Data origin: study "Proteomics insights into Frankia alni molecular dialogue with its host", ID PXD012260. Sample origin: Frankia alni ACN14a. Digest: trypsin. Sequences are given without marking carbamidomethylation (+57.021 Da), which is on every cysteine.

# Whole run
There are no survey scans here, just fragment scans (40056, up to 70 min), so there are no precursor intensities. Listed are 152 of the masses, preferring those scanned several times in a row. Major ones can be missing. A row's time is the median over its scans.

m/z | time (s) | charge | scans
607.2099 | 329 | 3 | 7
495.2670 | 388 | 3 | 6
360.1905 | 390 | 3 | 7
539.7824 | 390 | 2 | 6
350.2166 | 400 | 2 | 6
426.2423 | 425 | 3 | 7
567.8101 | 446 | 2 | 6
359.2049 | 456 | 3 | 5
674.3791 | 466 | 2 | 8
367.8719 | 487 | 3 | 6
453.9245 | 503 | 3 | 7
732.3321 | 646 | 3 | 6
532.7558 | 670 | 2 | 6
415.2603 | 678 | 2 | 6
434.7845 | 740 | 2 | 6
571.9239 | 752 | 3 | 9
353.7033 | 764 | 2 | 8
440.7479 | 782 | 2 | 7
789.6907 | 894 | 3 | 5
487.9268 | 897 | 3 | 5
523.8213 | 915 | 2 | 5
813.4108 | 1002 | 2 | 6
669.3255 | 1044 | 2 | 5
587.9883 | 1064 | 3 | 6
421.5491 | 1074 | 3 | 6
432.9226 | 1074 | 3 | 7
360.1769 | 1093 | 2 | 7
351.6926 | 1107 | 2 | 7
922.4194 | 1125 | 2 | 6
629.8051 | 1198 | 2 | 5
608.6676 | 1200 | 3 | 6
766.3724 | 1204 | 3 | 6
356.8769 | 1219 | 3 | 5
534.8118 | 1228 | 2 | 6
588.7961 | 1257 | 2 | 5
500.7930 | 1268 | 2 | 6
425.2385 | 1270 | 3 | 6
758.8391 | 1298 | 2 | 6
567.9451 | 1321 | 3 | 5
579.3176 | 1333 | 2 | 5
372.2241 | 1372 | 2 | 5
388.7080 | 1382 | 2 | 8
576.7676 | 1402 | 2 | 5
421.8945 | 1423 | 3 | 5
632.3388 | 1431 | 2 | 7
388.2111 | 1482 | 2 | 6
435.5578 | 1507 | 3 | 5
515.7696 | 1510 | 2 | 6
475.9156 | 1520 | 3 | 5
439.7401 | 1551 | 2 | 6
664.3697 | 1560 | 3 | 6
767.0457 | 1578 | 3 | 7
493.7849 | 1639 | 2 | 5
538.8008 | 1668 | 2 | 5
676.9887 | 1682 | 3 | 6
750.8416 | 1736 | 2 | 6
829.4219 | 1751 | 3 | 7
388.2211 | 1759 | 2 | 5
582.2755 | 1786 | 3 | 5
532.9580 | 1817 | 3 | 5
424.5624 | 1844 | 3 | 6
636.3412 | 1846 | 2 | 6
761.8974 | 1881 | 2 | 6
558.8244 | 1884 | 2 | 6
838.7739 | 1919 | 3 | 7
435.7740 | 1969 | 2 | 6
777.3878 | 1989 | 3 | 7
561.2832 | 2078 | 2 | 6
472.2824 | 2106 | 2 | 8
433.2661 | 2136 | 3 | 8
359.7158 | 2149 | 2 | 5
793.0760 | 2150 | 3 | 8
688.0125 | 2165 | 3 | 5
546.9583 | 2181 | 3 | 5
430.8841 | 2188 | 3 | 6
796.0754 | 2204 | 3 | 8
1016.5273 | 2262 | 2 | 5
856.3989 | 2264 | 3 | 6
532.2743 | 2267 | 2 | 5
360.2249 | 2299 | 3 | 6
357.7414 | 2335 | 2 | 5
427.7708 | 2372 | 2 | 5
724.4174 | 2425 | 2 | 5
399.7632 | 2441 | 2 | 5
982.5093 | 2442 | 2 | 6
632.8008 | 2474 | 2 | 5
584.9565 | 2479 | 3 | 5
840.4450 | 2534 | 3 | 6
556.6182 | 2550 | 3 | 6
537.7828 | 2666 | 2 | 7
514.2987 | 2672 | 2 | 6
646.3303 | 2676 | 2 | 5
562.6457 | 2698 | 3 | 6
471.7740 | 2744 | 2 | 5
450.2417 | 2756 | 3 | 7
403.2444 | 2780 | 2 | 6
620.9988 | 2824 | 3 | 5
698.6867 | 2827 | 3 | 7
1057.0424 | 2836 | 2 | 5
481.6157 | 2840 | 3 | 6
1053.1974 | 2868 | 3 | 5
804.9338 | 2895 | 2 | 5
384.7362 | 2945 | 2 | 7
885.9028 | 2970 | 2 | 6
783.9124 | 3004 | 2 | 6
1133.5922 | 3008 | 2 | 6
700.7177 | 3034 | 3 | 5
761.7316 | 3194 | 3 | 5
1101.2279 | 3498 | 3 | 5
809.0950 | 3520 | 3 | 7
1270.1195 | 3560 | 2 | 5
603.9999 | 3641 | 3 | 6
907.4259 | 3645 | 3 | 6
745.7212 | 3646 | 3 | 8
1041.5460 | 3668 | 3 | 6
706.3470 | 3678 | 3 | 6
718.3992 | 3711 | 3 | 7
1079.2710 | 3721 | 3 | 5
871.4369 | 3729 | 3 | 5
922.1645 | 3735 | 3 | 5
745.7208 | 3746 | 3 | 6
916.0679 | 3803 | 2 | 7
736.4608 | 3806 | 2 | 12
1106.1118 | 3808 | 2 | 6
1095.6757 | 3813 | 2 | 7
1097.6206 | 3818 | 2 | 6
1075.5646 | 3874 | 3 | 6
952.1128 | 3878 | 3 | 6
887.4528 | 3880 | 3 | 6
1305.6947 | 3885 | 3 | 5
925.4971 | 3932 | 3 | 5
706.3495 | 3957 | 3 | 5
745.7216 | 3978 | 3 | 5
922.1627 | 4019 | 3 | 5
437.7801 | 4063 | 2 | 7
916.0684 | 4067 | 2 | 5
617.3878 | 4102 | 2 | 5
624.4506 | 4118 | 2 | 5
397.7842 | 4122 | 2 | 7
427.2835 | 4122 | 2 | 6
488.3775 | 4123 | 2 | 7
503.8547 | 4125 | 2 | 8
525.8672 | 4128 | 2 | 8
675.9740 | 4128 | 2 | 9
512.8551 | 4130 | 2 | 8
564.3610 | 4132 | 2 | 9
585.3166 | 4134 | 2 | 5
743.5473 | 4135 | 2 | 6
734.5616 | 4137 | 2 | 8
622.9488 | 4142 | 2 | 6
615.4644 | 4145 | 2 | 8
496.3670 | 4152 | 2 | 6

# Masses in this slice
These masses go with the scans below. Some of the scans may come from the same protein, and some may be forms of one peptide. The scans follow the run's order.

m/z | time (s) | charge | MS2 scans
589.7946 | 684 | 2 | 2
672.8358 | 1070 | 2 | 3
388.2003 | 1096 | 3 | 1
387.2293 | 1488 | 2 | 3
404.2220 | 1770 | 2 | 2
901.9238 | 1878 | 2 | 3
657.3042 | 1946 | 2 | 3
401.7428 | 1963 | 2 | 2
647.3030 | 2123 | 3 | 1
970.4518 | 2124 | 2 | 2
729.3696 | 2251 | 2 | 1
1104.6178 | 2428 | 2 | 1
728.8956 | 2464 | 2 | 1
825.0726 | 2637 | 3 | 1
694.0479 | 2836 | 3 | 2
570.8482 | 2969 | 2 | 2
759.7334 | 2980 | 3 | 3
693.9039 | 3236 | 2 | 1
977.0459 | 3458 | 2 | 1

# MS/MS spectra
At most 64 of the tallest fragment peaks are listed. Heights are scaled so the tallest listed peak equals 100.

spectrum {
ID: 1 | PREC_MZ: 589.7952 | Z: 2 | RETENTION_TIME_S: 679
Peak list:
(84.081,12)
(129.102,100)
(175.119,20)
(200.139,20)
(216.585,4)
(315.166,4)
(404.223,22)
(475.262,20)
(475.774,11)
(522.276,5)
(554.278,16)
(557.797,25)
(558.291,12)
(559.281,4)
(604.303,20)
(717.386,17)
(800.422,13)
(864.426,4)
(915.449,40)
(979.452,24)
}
Peak annotations:
m/z 84.08: immonium K-NH3
m/z 175.12: y(1)
m/z 200.14: b(2)
m/z 315.17: b(3)
m/z 404.22: y(4)
m/z 475.26: y(5)
m/z 522.28: y(10)-CH4SO^2+
m/z 554.28: y(10)^2+
m/z 557.80: precursor-CH4SO^2+
m/z 604.30: y(6)
m/z 717.39: y(7)
m/z 800.42: y(8)-CH4SO
m/z 864.43: y(8)
m/z 915.45: y(9)-CH4SO
m/z 979.45: y(9)
Hits: {"AKDM[Oxidation]LEAGATR": "99%"}

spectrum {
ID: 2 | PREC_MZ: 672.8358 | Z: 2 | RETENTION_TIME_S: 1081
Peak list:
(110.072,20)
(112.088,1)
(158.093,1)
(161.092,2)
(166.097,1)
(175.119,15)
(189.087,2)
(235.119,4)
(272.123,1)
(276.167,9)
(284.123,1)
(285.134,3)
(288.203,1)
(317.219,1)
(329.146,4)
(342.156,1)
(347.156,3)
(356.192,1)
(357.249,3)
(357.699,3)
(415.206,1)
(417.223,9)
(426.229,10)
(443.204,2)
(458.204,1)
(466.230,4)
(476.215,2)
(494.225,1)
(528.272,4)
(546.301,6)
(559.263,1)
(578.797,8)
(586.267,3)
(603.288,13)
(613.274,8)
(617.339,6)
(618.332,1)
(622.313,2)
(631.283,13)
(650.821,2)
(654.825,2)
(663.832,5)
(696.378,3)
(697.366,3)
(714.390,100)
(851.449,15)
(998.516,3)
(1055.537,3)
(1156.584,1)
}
Peak annotations:
m/z 110.07: immonium H
m/z 112.09: immonium R-NH3
m/z 158.09: y(1)-NH3
m/z 161.09: a(2)
m/z 175.12: y(1)
m/z 189.09: b(2)
m/z 235.12: internal HP
m/z 272.12: b(3)-H2O
m/z 285.13: internal FH
m/z 329.15: b(4)-H2O
m/z 342.16: internal GFH
m/z 347.16: b(4)
m/z 357.70: y(8)^2+
m/z 417.22: y(9)-H2O^2+
m/z 426.23: y(9)^2+
m/z 443.20: internal TGFH
m/z 466.23: a(5)
m/z 476.22: b(5)-H2O
m/z 494.23: b(5)
m/z 528.27: y(11)^2+
m/z 546.30: y(6)
m/z 578.80: y(12)^2+
m/z 603.29: a(6)
m/z 613.27: b(6)-H2O
m/z 617.34: y(7)
m/z 622.31: y(13)^2+
m/z 631.28: b(6)
m/z 663.83: precursor-H2O^2+
m/z 696.38: y(8)-H2O
m/z 697.37: y(8)-NH3
m/z 714.39: y(8)
m/z 851.45: y(9)
m/z 998.52: y(10)
m/z 1055.54: y(11)
m/z 1156.58: y(12)
Hits: {"TSTGFHPAGGASVR": "99%"}

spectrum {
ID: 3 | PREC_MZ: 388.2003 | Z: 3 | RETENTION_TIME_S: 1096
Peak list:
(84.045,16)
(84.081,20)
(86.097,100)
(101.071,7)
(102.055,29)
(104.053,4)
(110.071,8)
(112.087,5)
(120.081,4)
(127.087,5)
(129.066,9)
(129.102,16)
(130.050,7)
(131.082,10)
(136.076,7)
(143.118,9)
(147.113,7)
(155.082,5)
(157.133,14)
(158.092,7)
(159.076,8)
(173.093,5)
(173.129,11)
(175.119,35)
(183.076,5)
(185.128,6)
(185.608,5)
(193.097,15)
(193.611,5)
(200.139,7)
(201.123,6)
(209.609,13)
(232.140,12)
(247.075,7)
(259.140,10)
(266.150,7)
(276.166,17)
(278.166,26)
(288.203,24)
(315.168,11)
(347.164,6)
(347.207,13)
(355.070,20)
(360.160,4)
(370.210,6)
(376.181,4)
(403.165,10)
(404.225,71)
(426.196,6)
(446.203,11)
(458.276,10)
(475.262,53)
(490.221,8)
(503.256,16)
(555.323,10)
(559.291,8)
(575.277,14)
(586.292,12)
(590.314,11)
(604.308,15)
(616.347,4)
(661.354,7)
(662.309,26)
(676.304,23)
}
Against scan 1, this peptide measures about 16.00 Da lighter. Recurring here: scan 1's b(2), b(3), y(1), y(4), y(5) and y(6).
Peak annotations:
m/z 84.05: immonium E-H2O
m/z 84.08: immonium K-NH3
m/z 86.10: immonium L/I
m/z 101.07: internal AG-CO
m/z 102.06: immonium E
m/z 104.05: immonium M
m/z 112.09: immonium R-NH3
m/z 129.07: internal AG
m/z 155.08: internal AT-H2O
m/z 158.09: y(1)-NH3
m/z 173.09: internal AT
m/z 175.12: y(1)
m/z 193.61: y(4)-H2O^2+
m/z 200.14: b(2)
m/z 247.08: internal DM
m/z 259.14: y(2)-NH3
m/z 276.17: y(2)
m/z 315.17: b(3)
m/z 347.21: y(3)
m/z 360.16: internal DML
m/z 404.23: y(4)
m/z 446.20: b(4)
m/z 475.26: y(5)
m/z 559.29: b(5)
m/z 586.29: y(6)-H2O
m/z 604.31: y(6)
Hits: {"AKDMLEAGATR": "99%"}

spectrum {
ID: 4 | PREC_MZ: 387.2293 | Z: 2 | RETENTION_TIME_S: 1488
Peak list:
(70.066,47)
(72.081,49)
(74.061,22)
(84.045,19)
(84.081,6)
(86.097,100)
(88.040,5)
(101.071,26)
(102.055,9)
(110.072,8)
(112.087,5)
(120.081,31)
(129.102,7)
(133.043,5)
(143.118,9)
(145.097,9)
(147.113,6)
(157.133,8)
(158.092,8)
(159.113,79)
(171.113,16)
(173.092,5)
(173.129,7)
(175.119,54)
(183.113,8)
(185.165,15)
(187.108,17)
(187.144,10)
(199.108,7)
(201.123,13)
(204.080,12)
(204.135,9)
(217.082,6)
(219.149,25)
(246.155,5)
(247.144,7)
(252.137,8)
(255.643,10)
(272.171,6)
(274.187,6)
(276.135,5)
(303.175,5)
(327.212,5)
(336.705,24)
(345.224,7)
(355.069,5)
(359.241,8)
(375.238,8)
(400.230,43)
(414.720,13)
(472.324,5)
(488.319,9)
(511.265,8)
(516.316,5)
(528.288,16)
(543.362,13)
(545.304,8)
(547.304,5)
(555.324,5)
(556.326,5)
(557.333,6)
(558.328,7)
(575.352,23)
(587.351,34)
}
Peak annotations:
m/z 70.07: immonium P
m/z 72.08: immonium V
m/z 74.06: a(1)
m/z 86.10: immonium L/I
m/z 112.09: immonium R-NH3
m/z 158.09: y(1)-NH3
m/z 171.11: a(2)
m/z 175.12: y(1)
m/z 199.11: b(2)
m/z 274.19: y(2)
m/z 336.71: y(6)^2+
m/z 375.24: y(3)
m/z 488.32: y(4)
m/z 558.33: y(5)-NH3
m/z 575.35: y(5)
Hits: {"TPSLTVR": "99%"}

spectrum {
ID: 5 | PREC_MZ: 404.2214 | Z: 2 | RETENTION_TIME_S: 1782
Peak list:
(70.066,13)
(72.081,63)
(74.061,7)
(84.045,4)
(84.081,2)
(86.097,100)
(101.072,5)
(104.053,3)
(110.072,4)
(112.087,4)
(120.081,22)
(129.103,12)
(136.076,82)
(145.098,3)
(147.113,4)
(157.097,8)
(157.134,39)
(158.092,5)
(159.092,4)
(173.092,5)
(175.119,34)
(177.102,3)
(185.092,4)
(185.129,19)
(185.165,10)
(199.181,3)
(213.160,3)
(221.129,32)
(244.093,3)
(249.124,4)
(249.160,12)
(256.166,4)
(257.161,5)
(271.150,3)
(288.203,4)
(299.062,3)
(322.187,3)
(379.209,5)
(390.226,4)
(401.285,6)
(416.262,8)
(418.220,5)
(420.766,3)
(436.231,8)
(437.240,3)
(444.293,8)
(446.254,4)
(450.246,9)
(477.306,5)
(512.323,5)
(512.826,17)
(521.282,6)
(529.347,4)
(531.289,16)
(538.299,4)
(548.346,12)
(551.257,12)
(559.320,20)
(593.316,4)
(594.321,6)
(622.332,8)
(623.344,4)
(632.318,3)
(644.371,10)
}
Peak annotations:
m/z 72.08: immonium V
m/z 74.06: a(1)
m/z 112.09: immonium R-NH3
m/z 120.08: immonium F
m/z 158.09: y(1)-NH3
m/z 175.12: y(1)
m/z 221.13: a(2)
m/z 249.12: b(2)
m/z 257.16: y(2)-NH3
m/z 444.29: y(4)
m/z 559.32: y(5)
Hits: {"TFDAVVR": "95%"}

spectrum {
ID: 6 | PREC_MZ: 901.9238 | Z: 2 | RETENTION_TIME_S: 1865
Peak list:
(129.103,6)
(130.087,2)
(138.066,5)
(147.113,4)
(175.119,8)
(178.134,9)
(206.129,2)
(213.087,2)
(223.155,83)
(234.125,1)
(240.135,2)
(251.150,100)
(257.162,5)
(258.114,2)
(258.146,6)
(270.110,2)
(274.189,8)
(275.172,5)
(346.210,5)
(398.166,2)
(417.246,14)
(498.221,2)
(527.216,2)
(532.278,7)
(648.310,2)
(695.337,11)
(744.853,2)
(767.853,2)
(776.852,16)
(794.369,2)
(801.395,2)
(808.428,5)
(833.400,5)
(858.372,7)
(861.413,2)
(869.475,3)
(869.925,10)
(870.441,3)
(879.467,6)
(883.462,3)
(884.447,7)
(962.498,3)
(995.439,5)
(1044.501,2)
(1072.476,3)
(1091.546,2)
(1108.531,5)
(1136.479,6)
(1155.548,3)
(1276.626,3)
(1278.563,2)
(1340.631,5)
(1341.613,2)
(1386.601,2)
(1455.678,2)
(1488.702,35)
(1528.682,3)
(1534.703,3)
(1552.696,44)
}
Peak annotations:
m/z 129.10: y(1)-H2O
m/z 130.09: y(1)-NH3
m/z 147.11: y(1)
m/z 213.09: internal PD
m/z 223.16: a(2)
m/z 251.15: b(2)
m/z 257.16: y(2)-H2O
m/z 258.15: y(2)-NH3
m/z 270.11: internal PDG
m/z 275.17: y(2)
m/z 346.21: y(3)
m/z 398.17: internal PDGQ
m/z 417.25: y(4)
m/z 498.22: b(9)^2+
m/z 527.22: internal PDGQE
m/z 532.28: y(5)
m/z 648.31: b(6)
m/z 695.34: y(6)
m/z 744.85: y(14)-CH4SO^2+
m/z 767.85: y(14)-H2O^2+
m/z 776.85: y(14)^2+
m/z 801.40: y(15)-CH4SO^2+
m/z 808.43: y(7)
m/z 833.40: y(15)^2+
m/z 869.93: precursor-CH4SO^2+
m/z 879.47: y(8)
m/z 962.50: y(9)-CH4SO
m/z 995.44: b(9)
m/z 1091.55: y(10)-CH4SO
m/z 1108.53: b(10)
m/z 1155.55: y(10)
m/z 1276.63: y(12)-CH4SO
m/z 1340.63: y(12)
m/z 1386.60: b(12)
m/z 1455.68: y(13)
m/z 1488.70: y(14)-CH4SO
m/z 1528.68: b(14)
m/z 1534.70: y(14)-H2O
m/z 1552.70: y(14)
Hits: {"HLPDGQEM[Oxidation]AIYDAAQK": "99%"}

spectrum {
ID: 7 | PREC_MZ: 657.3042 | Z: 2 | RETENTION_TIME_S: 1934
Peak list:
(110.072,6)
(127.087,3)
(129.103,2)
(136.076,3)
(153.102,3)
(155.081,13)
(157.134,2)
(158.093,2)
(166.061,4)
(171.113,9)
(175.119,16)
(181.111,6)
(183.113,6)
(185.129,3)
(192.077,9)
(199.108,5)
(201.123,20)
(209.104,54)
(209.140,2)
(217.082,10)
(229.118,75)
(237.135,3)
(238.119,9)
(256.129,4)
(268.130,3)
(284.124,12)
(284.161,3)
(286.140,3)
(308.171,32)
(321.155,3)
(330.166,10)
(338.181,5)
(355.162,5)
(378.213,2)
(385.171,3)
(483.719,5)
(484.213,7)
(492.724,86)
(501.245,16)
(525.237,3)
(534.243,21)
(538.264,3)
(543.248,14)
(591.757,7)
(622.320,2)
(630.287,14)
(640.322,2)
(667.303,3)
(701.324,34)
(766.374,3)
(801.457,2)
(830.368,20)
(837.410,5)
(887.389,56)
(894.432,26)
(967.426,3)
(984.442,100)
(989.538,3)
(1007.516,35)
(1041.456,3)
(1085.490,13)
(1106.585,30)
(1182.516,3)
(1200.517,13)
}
Peak annotations:
m/z 127.09: internal PG-CO
m/z 136.08: immonium Y
m/z 155.08: internal PG
m/z 158.09: y(1)-NH3
m/z 171.11: internal TP-CO
m/z 175.12: y(1)
m/z 199.11: internal TP
m/z 201.12: a(2)
m/z 217.08: internal DT
m/z 229.12: b(2)
m/z 238.12: internal TPG-H2O
m/z 256.13: internal TPG
m/z 284.12: internal PGE
m/z 321.16: y(2)-NH3
m/z 330.17: b(3)
m/z 338.18: y(2)
m/z 355.16: internal PGEA
m/z 385.17: internal TPGE
m/z 483.72: y(8)-H2O^2+
m/z 492.72: y(8)^2+
m/z 501.25: y(3)
m/z 534.24: y(9)-H2O^2+
m/z 543.25: y(9)^2+
m/z 591.76: y(10)-H2O^2+
m/z 630.29: y(4)
m/z 701.32: y(5)
m/z 830.37: y(6)
m/z 887.39: y(7)
m/z 984.44: y(8)
m/z 1085.49: y(9)
m/z 1182.52: y(10)-H2O
m/z 1200.52: y(10)
Hits: {"IDTPGEAEYYR": "99%"}
Probably co-isolated: AHVLGAVEEYAR (2+), giving b(2) 209.10, b(3) 308.17, y(4) 538.26, y(5) 667.30, y(6) 766.37, y(7) 837.41, y(8) 894.43, y(9) 1007.52, y(10) 1106.59

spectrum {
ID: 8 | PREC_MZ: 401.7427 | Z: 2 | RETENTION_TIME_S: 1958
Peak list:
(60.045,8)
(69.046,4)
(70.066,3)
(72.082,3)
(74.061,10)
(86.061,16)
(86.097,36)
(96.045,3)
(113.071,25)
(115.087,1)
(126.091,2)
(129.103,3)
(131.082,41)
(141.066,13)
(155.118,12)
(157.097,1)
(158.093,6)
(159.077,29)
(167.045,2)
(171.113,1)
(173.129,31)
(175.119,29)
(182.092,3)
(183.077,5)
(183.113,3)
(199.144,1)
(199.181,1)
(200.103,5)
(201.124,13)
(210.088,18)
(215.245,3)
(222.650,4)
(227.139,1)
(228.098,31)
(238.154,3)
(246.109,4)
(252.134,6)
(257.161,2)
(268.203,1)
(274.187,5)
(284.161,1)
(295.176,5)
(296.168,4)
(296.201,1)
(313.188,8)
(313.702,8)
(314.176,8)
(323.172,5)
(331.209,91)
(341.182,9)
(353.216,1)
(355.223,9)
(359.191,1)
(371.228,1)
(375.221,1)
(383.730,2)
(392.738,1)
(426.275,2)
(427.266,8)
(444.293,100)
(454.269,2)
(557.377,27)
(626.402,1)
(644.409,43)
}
Peak annotations:
m/z 60.05: immonium S
m/z 72.08: immonium V
m/z 74.06: immonium T
m/z 86.10: immonium L/I
m/z 129.10: internal GV-CO
m/z 131.08: a(2)
m/z 141.07: b(2)-H2O
m/z 157.10: internal GV
m/z 158.09: y(1)-NH3
m/z 159.08: b(2)
m/z 171.11: internal LG
m/z 173.13: internal SL-CO
m/z 175.12: y(1)
m/z 183.11: internal SL-H2O
m/z 201.12: internal SL
m/z 222.65: y(4)^2+
m/z 228.10: b(3)-H2O
m/z 246.11: b(3)
m/z 257.16: y(2)-NH3
m/z 274.19: y(2)
m/z 313.70: y(6)-H2O^2+
m/z 331.21: y(3)
m/z 341.18: b(4)-H2O
m/z 359.19: b(4)
m/z 371.23: internal SLLG
m/z 392.74: precursor-H2O^2+
m/z 427.27: y(4)-NH3
m/z 444.29: y(4)
m/z 454.27: b(5)-H2O
m/z 557.38: y(5)
m/z 626.40: y(6)-H2O
m/z 644.41: y(6)
Hits: {"GTSLLGVR": "99%"}

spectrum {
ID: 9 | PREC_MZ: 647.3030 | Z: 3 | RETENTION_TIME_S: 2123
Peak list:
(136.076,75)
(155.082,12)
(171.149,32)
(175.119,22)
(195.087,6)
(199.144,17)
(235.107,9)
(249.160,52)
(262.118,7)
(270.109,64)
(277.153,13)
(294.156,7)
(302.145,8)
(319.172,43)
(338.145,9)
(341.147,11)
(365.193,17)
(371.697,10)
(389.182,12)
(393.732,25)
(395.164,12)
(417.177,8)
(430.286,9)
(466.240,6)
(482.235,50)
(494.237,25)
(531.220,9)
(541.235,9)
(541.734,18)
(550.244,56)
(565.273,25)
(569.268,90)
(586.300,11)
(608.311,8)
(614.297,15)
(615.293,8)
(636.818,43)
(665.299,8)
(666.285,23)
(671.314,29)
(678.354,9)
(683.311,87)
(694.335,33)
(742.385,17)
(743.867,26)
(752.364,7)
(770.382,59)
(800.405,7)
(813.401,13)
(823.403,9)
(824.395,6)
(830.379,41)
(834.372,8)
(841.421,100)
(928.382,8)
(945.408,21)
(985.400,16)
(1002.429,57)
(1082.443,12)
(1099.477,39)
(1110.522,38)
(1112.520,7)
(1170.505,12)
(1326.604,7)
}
Peak annotations:
m/z 136.08: immonium Y
m/z 155.08: internal PG
m/z 175.12: y(1)
m/z 195.09: internal HG
m/z 249.16: a(2)
m/z 262.12: internal FN
m/z 270.11: internal PGD
m/z 277.15: b(2)
m/z 294.16: internal HGV
m/z 302.15: y(3)-NH3
m/z 319.17: y(3)
m/z 338.15: internal AEH
m/z 341.15: internal APGD
m/z 365.19: internal HGVA
m/z 395.16: internal AEHG
m/z 417.18: internal PGDF
m/z 482.24: y(4)
m/z 531.22: internal PGDFN
m/z 541.24: y(10)-H2O^2+
m/z 541.73: y(10)-NH3^2+
m/z 550.24: y(10)^2+
m/z 569.27: y(5)
m/z 586.30: a(5)
m/z 614.30: b(5)
m/z 665.30: y(6)-H2O
m/z 666.29: y(6)-NH3
m/z 671.31: b(6)
m/z 683.31: y(6)
m/z 742.39: a(7)
m/z 770.38: b(7)
m/z 823.40: b(8)-H2O
m/z 830.38: y(7)
m/z 841.42: b(8)
m/z 928.38: y(8)-NH3
m/z 945.41: y(8)
m/z 985.40: y(9)-NH3
m/z 1002.43: y(9)
m/z 1082.44: y(10)-NH3
m/z 1099.48: y(10)
m/z 1110.52: b(11)
m/z 1326.60: y(13)
Hits: {"YLAEHGVAPGDFNSYGSR": "99%"}

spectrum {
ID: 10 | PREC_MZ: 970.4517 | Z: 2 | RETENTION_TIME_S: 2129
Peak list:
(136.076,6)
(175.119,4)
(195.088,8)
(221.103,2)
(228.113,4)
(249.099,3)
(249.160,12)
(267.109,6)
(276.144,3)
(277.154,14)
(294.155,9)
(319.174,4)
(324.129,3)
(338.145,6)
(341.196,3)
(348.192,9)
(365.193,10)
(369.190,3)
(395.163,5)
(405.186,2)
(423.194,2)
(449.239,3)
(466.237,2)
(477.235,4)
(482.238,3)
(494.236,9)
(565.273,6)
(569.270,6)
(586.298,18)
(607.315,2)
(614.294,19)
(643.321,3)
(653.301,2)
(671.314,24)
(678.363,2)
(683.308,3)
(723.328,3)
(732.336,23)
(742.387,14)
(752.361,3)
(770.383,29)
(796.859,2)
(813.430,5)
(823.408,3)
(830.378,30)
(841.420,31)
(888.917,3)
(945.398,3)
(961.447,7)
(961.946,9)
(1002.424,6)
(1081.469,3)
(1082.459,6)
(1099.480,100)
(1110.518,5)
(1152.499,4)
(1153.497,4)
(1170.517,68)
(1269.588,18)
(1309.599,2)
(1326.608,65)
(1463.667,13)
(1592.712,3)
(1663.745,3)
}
Same neutral mass as scan 9, at another charge and at about the same time. Shared peaks include scan 9's y(4), y(5), y(6), y(7), y(8), y(9), y(10) and y(13).
Peak annotations:
m/z 136.08: immonium Y
m/z 175.12: y(1)
m/z 195.09: internal HG
m/z 249.10: internal EH-H2O
m/z 249.16: a(2)
m/z 267.11: internal EH
m/z 277.15: b(2)
m/z 294.16: internal HGV
m/z 319.17: y(3)
m/z 324.13: internal EHG
m/z 338.15: internal AEH
m/z 348.19: b(3)
m/z 365.19: internal HGVA
m/z 449.24: a(4)
m/z 477.24: b(4)
m/z 482.24: y(4)
m/z 569.27: y(5)
m/z 586.30: a(5)
m/z 614.29: b(5)
m/z 643.32: a(6)
m/z 653.30: b(6)-H2O
m/z 671.31: b(6)
m/z 683.31: y(6)
m/z 723.33: y(14)-H2O^2+
m/z 732.34: y(14)^2+
m/z 742.39: a(7)
m/z 770.38: b(7)
m/z 796.86: y(15)^2+
m/z 813.43: a(8)
m/z 823.41: b(8)-H2O
m/z 830.38: y(7)
m/z 841.42: b(8)
m/z 888.92: y(17)^2+
m/z 945.40: y(8)
m/z 961.45: precursor-H2O^2+
m/z 961.95: precursor-NH3^2+
m/z 1002.42: y(9)
m/z 1081.47: y(10)-H2O
m/z 1082.46: y(10)-NH3
m/z 1099.48: y(10)
m/z 1110.52: b(11)
m/z 1152.50: y(11)-H2O
m/z 1153.50: y(11)-NH3
m/z 1170.52: y(11)
m/z 1269.59: y(12)
m/z 1326.61: y(13)
m/z 1463.67: y(14)
m/z 1592.71: y(15)
m/z 1663.75: y(16)
Hits: {"YLAEHGVAPGDFNSYGSR": "99%"}

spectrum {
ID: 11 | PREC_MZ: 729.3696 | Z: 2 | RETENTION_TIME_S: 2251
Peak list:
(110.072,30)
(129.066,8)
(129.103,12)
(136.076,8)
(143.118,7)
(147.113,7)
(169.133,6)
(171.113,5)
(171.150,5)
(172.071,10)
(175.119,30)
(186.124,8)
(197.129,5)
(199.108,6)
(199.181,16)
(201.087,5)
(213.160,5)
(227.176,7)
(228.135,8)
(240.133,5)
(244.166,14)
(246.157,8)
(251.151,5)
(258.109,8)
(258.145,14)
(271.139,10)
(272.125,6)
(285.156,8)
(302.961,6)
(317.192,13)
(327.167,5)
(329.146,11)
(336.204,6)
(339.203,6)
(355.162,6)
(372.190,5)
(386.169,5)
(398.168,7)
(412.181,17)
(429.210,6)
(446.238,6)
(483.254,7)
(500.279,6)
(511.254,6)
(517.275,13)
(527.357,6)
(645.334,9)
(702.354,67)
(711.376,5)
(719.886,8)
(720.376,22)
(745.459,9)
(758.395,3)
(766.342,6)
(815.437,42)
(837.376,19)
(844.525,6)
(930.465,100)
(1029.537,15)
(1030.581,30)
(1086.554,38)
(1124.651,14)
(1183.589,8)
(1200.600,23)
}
Peak annotations:
m/z 143.12: internal GI-CO
m/z 171.11: internal GI
m/z 172.07: internal NG
m/z 175.12: y(1)
m/z 201.09: internal AE
m/z 228.14: internal IN
m/z 240.13: b(3)-H2O
m/z 246.16: y(2)
m/z 258.15: b(3)
m/z 271.14: internal NGV
m/z 272.13: internal GVD
m/z 285.16: internal GIN
m/z 317.19: y(3)
m/z 329.15: internal QAE
m/z 355.16: b(4)-NH3
m/z 372.19: b(4)
m/z 386.17: internal NGVD
m/z 412.18: b(5)-NH3
m/z 429.21: b(5)
m/z 446.24: y(4)
m/z 511.25: b(6)-NH3
m/z 517.28: y(5)
m/z 645.33: y(6)
m/z 702.35: y(7)
m/z 815.44: y(8)
m/z 930.47: y(9)
m/z 1029.54: y(10)
m/z 1086.55: y(11)
m/z 1200.60: y(12)
Hits: {"SGINGVDLGQAEAAR": "99%"}

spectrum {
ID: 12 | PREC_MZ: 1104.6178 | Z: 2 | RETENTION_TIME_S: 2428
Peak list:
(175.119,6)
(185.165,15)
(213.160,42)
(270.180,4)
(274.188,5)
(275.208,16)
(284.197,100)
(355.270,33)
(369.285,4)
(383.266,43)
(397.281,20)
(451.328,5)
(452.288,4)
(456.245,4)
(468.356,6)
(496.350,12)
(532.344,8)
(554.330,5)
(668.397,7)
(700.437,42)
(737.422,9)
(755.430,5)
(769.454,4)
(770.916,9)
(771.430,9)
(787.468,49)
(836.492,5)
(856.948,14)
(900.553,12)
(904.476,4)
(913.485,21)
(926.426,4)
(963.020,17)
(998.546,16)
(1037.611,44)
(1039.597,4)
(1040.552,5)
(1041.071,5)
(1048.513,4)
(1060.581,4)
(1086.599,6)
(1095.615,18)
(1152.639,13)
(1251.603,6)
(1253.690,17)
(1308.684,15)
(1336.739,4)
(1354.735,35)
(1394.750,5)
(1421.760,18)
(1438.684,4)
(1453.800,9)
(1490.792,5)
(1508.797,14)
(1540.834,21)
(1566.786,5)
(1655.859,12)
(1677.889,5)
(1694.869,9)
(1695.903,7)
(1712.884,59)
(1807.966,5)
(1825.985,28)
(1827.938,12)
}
Peak annotations:
m/z 185.17: a(2)
m/z 213.16: b(2)
m/z 270.18: internal VLG
m/z 275.21: y(2)
m/z 284.20: b(3)
m/z 355.27: a(4)
m/z 383.27: b(4)
m/z 397.28: internal LAVL
m/z 468.36: a(5)
m/z 496.35: b(5)
m/z 532.34: y(5)
m/z 554.33: internal PAGSIK
m/z 668.40: b(7)
m/z 700.44: y(7)
m/z 737.42: b(8)-H2O
m/z 755.43: b(8)
m/z 769.45: y(8)-H2O
m/z 770.92: y(15)^2+
m/z 787.47: y(8)
m/z 836.49: b(9)-H2O
m/z 856.95: y(17)^2+
m/z 900.55: y(9)
m/z 904.48: y(18)-H2O^2+
m/z 913.49: y(18)^2+
m/z 963.02: y(19)^2+
m/z 998.55: y(20)^2+
m/z 1037.61: y(10)
m/z 1095.62: precursor-H2O^2+
m/z 1152.64: y(11)
m/z 1253.69: y(12)
m/z 1308.68: b(13)
m/z 1354.74: y(13)
m/z 1421.76: b(14)
m/z 1453.80: y(14)
m/z 1490.79: b(15)-H2O
m/z 1508.80: b(15)
m/z 1540.83: y(15)
m/z 1655.86: y(16)
m/z 1694.87: y(17)-H2O
m/z 1712.88: y(17)
m/z 1807.97: y(18)-H2O
Hits: {"VLAVLGDSVTTDHISPAGSIKK": "99%"}

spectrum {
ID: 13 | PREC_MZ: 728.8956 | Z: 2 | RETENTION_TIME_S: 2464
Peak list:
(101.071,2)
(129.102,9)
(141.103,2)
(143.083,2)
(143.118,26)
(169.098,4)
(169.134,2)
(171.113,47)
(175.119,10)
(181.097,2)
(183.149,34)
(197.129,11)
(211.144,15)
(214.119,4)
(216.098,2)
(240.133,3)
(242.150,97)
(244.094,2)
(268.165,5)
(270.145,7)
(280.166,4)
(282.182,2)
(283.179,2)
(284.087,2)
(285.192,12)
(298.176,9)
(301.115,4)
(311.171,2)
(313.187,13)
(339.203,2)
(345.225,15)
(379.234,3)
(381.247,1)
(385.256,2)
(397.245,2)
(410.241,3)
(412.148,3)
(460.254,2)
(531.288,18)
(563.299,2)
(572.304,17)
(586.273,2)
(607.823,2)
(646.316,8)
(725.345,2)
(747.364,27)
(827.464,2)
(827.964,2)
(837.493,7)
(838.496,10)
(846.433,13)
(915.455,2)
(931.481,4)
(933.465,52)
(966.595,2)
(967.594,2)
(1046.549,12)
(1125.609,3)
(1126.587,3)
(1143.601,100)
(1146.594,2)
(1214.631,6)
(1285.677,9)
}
Peak annotations: nothing assigned
Hits: none found

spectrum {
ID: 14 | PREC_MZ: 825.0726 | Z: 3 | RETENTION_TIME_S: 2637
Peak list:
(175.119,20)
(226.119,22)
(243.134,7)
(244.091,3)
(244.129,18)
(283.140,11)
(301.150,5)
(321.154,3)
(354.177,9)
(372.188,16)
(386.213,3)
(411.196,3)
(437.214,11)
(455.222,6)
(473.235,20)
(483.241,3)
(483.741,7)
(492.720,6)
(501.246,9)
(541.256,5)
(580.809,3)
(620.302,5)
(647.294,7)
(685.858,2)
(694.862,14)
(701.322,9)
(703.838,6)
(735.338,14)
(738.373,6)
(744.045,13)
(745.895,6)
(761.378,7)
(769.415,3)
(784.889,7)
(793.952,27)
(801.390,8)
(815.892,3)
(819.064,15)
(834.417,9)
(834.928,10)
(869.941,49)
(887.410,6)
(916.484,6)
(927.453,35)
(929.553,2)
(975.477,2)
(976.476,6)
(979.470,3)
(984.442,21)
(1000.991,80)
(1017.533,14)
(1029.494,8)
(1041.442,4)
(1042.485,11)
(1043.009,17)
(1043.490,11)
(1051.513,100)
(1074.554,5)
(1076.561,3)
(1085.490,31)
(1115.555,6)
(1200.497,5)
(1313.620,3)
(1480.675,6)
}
Relative to scan 7, the neutral mass is about 1159.60 Da heavier. The peaks in common include scan 7's y(1), y(3), y(5), y(8), y(8)^2+ and y(9).
Peak annotations:
m/z 175.12: y(1)
m/z 244.09: b(3)
m/z 244.13: internal DK
m/z 301.15: internal GDK
m/z 321.15: y(2)-NH3
m/z 354.18: b(4)-H2O
m/z 372.19: b(4)
m/z 455.22: b(5)-H2O
m/z 473.24: b(5)
m/z 492.72: y(8)^2+
m/z 501.25: y(3)
m/z 580.81: b(11)^2+
m/z 620.30: b(6)
m/z 685.86: b(13)-H2O^2+
m/z 694.86: b(13)^2+
m/z 701.32: y(5)
m/z 735.34: b(7)
m/z 744.05: y(19)^3+
m/z 784.89: y(13)^2+
m/z 801.39: y(21)^3+
m/z 819.06: precursor-H2O^3+
m/z 834.42: y(14)^2+
m/z 869.94: y(15)^2+
m/z 927.45: y(16)^2+
m/z 984.44: y(8)
m/z 1000.99: y(17)^2+
m/z 1043.01: y(18)-NH3^2+
m/z 1051.51: y(18)^2+
m/z 1085.49: y(9)
m/z 1115.56: y(19)^2+
Hits: {"AGDKTFDAVVRIDTPGEAEYYR": "99%"}

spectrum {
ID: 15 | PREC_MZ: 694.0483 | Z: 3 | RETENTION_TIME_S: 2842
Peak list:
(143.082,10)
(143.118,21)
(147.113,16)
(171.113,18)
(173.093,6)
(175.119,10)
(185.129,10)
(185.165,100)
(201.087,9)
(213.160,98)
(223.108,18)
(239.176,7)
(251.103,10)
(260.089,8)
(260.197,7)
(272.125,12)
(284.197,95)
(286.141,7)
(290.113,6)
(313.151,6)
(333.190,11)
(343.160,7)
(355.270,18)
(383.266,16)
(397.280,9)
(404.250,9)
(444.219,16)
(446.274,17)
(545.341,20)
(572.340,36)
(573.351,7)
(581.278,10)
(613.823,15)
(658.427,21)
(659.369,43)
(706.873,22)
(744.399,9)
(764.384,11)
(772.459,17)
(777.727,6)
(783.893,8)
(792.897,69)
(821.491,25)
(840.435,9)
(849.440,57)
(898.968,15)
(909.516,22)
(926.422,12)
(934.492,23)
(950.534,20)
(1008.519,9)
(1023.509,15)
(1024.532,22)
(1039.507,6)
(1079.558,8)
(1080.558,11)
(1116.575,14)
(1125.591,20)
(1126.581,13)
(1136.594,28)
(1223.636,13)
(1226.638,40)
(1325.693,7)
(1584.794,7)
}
Against scan 12, this peptide measures about 128.10 Da lighter. Shared peaks include scan 12's b(2), b(3) and b(4). Shifted by that mass: that scan's y(2) to 147.11 (y(1) here), y(5) to 404.25 (y(4) here), y(7) to 572.34 (y(6) here), y(8) to 659.37 (y(7) here), y(9) to 772.46 (y(8) here).
Peak annotations:
m/z 143.12: internal AV-CO
m/z 147.11: y(1)
m/z 171.11: internal AV
m/z 185.13: internal LA
m/z 185.17: a(2)
m/z 213.16: b(2)
m/z 260.09: internal GDS
m/z 260.20: y(2)
m/z 284.20: b(3)
m/z 286.14: internal LGD
m/z 313.15: internal SPAG
m/z 355.27: a(4)
m/z 383.27: b(4)
m/z 397.28: internal LAVL
m/z 404.25: y(4)
m/z 572.34: y(6)
m/z 613.82: y(12)^2+
m/z 659.37: y(7)
m/z 706.87: y(14)^2+
m/z 764.38: y(15)^2+
m/z 772.46: y(8)
m/z 783.89: y(16)-H2O^2+
m/z 792.90: y(16)^2+
m/z 840.44: y(17)-H2O^2+
m/z 849.44: y(17)^2+
m/z 898.97: y(18)^2+
m/z 909.52: y(9)
m/z 934.49: y(19)^2+
m/z 1125.59: y(11)
m/z 1226.64: y(12)
m/z 1584.79: y(16)
Hits: {"VLAVLGDSVTTDHISPAGSIK": "99%"}
Probably co-isolated: YSGEEYLVLSAR (2+), giving y(1) 175.12, b(2) 251.10, y(3) 333.19, y(4) 446.27, y(5) 545.34, y(6) 658.43, y(7) 821.49, y(8) 950.53, y(10) 1136.59

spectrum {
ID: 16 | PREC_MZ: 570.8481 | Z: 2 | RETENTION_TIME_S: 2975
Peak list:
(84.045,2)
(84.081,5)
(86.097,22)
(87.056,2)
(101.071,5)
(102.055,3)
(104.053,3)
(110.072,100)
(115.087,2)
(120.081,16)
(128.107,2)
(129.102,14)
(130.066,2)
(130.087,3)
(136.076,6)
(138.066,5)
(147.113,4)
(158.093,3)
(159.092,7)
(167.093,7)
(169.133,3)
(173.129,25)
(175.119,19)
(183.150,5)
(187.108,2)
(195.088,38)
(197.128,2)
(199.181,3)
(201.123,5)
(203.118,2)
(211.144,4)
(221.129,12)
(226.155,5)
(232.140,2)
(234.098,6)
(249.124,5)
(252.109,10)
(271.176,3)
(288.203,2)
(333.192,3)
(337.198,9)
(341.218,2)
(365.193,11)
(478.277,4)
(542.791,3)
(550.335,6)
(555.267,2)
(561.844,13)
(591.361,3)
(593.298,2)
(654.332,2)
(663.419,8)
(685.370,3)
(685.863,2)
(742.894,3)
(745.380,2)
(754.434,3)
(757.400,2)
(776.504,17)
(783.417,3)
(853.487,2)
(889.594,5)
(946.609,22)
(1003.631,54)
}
Peak annotations:
m/z 86.10: immonium L/I
m/z 110.07: immonium H
m/z 136.08: immonium Y
m/z 158.09: y(1)-NH3
m/z 167.09: a(2)
m/z 175.12: y(1)
m/z 195.09: b(2)
m/z 234.10: b(3)-H2O
m/z 252.11: b(3)
m/z 271.18: y(2)-NH3
m/z 288.20: y(2)
m/z 337.20: a(4)
m/z 341.22: internal GGIL
m/z 365.19: b(4)
m/z 478.28: b(5)
m/z 550.34: y(4)
m/z 561.84: precursor-H2O^2+
m/z 591.36: b(6)
m/z 663.42: y(5)
m/z 776.50: y(6)
m/z 853.49: b(8)
m/z 889.59: y(7)
m/z 946.61: y(8)
m/z 1003.63: y(9)
Hits: {"HGGILLYVLR": "99%"}

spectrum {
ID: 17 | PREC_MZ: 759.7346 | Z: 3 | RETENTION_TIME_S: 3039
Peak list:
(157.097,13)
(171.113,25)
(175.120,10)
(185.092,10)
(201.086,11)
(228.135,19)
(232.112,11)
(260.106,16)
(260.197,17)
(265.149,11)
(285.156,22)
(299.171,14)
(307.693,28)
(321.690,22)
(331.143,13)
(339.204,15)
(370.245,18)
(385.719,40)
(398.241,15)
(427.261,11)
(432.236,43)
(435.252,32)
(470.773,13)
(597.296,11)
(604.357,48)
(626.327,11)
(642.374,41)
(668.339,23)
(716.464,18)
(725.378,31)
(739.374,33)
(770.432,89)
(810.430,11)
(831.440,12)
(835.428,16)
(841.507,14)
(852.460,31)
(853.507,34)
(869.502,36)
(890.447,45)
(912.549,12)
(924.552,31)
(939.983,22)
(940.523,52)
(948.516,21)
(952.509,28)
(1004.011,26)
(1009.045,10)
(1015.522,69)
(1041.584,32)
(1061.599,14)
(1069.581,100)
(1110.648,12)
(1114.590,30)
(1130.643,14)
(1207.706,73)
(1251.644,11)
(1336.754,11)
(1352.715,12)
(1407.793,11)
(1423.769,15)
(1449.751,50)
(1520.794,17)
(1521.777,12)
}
Peak annotations:
m/z 171.11: b(2)
m/z 175.12: y(1)
m/z 228.14: internal VGA
m/z 285.16: internal GVGA
m/z 331.14: internal AVC
m/z 370.25: a(5)
m/z 398.24: b(5)
m/z 597.30: y(5)
m/z 626.33: y(11)^2+
m/z 668.34: y(6)
m/z 725.38: y(13)^2+
m/z 739.37: y(7)
m/z 810.43: y(15)^2+
m/z 831.44: b(17)-H2O^2+
m/z 835.43: y(8)-NH3
m/z 852.46: y(8)
m/z 890.45: y(16)^2+
m/z 939.98: y(17)^2+
m/z 1004.01: y(19)^2+
m/z 1015.52: y(9)
m/z 1114.59: y(10)
m/z 1251.64: y(11)
m/z 1449.75: y(13)
m/z 1520.79: y(14)
Hits: {"LGVGAVCVAPTHVYLAAASTYR with an M+1 precursor": "99%"}

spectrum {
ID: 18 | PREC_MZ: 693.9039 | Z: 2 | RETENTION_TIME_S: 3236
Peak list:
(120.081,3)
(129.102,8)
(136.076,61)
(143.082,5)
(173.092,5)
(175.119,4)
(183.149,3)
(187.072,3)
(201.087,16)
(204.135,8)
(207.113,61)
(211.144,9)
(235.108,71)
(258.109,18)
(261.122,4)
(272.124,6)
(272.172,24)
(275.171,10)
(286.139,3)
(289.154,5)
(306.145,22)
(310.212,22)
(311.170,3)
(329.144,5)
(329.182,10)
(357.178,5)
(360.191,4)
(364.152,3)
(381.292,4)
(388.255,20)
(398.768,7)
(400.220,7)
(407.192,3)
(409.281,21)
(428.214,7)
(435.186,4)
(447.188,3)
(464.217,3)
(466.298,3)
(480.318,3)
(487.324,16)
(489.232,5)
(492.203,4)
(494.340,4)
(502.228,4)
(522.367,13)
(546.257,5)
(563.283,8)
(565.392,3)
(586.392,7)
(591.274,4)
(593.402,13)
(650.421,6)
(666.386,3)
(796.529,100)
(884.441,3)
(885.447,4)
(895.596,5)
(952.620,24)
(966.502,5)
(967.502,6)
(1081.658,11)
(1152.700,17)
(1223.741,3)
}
Peak annotations:
m/z 129.10: y(1)-H2O
m/z 136.08: immonium Y
m/z 143.08: internal AA
m/z 173.09: internal AE-CO
m/z 183.15: internal PL-CO
m/z 187.07: internal EG
m/z 201.09: internal AE
m/z 204.14: y(2)
m/z 207.11: a(2)
m/z 211.14: internal PL
m/z 235.11: b(2)
m/z 258.11: internal AEG
m/z 272.12: internal AAE
m/z 275.17: y(3)
m/z 286.14: internal EGV
m/z 306.15: b(3)
m/z 310.21: internal VPL
m/z 329.14: internal AAEG
m/z 357.18: internal AEGV
m/z 388.26: y(4)
m/z 398.77: y(8)^2+
m/z 407.19: a(4)
m/z 409.28: internal VPLV
m/z 435.19: b(4)
m/z 487.32: y(5)
m/z 522.37: internal PLVVL
m/z 563.28: a(6)
m/z 586.39: y(6)
m/z 591.27: b(6)
m/z 593.40: internal PLVVLA
m/z 796.53: y(8)
m/z 895.60: y(9)
m/z 952.62: y(10)
m/z 1081.66: y(11)
m/z 1152.70: y(12)
m/z 1223.74: y(13)
Hits: {"YAAEGVPLVVLAGK": "99%"}

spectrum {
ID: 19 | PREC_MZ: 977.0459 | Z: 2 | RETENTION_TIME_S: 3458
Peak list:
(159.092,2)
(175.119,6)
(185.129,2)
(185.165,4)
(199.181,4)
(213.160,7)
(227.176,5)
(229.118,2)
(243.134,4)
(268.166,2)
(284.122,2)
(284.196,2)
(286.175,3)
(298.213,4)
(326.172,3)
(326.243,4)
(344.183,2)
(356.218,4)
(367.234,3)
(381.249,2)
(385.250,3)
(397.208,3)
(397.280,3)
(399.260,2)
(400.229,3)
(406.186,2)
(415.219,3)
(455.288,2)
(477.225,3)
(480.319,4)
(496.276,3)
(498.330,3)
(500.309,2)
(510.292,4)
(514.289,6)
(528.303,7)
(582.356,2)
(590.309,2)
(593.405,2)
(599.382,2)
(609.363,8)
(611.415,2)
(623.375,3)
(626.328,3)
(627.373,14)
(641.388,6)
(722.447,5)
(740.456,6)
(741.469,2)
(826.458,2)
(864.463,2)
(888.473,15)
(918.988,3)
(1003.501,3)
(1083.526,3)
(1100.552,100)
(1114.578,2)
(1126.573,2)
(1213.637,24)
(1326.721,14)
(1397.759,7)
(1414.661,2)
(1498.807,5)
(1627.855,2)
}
Peak annotations:
m/z 175.12: y(1)
m/z 185.13: internal AL
m/z 185.17: a(2)
m/z 199.18: internal IL-CO
m/z 213.16: b(2)
m/z 227.18: internal IL
m/z 243.13: internal LE
m/z 268.17: internal TAL-H2O
m/z 284.12: internal PDA
m/z 286.18: internal TAL
m/z 298.21: internal ALL
m/z 326.17: internal LPD
m/z 326.24: b(3)
m/z 344.18: internal LET
m/z 356.22: internal ILE
m/z 397.21: internal LPDA
m/z 399.26: internal TALL
m/z 406.19: y(3)
m/z 415.22: internal LETA
m/z 455.29: b(4)
m/z 477.23: y(4)
m/z 590.31: y(5)
m/z 609.36: b(6)-H2O
m/z 627.37: b(6)
m/z 722.45: b(7)-H2O
m/z 740.46: b(7)
m/z 888.47: y(8)
m/z 1003.50: y(9)
m/z 1083.53: y(10)-NH3
m/z 1100.55: y(10)
m/z 1213.64: y(11)
m/z 1326.72: y(12)
m/z 1397.76: y(13)
m/z 1498.81: y(14)
m/z 1627.86: y(15)
Hits: {"VILETALLPDANIIAACR": "99%"}

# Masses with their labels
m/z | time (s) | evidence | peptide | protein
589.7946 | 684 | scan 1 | AKDM[Oxidation]LEAGATR | deoC
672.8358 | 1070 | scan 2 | TSTGFHPAGGASVR | deoC
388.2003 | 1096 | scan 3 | AKDMLEAGATR | deoC
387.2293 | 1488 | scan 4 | TPSLTVR | acnA
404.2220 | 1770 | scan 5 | TFDAVVR | acnA
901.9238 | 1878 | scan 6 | HLPDGQEM[Oxidation]AIYDAAQK | acnA
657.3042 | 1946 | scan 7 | IDTPGEAEYYR | acnA
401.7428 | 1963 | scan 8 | GTSLLGVR | acnA
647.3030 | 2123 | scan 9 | YLAEHGVAPGDFNSYGSR | acnA
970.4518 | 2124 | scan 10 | YLAEHGVAPGDFNSYGSR | acnA
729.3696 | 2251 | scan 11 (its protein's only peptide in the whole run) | SGINGVDLGQAEAAR | Glutamate transport protein (ABC superfamily, membrane) (Q0RDW9) (rests on one peptide)
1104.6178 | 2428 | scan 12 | VLAVLGDSVTTDHISPAGSIKK | acnA
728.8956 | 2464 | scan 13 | unassigned | -
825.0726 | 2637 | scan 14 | AGDKTFDAVVRIDTPGEAEYYR | acnA
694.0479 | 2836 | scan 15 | VLAVLGDSVTTDHISPAGSIK | acnA
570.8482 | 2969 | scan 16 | HGGILLYVLR | acnA
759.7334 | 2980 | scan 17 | LGVGAVCVAPTHVYLAAASTYR with an M+1 precursor | deoC
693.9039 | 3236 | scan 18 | YAAEGVPLVVLAGK | acnA
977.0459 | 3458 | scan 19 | VILETALLPDANIIAACR | deoC

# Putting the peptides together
- Scans 1, 2, 3, 17 and 19: 4 peptides of Deoxyribose-phosphate aldolase (deoC, Q0RRG0). These scans cover residues 34-55, 133-150, 162-175 and 202-212 of its 227 residues.
- Scans 4, 5, 6, 7, 8, 9, 10, 12, 14, 15, 16 and 18: 11 peptides of Aconitate hydratase A (acnA, Q0RP21). These scans cover residues 705-726, 733-750, 782-811, 825-832 and 886-924 of its 927 residues.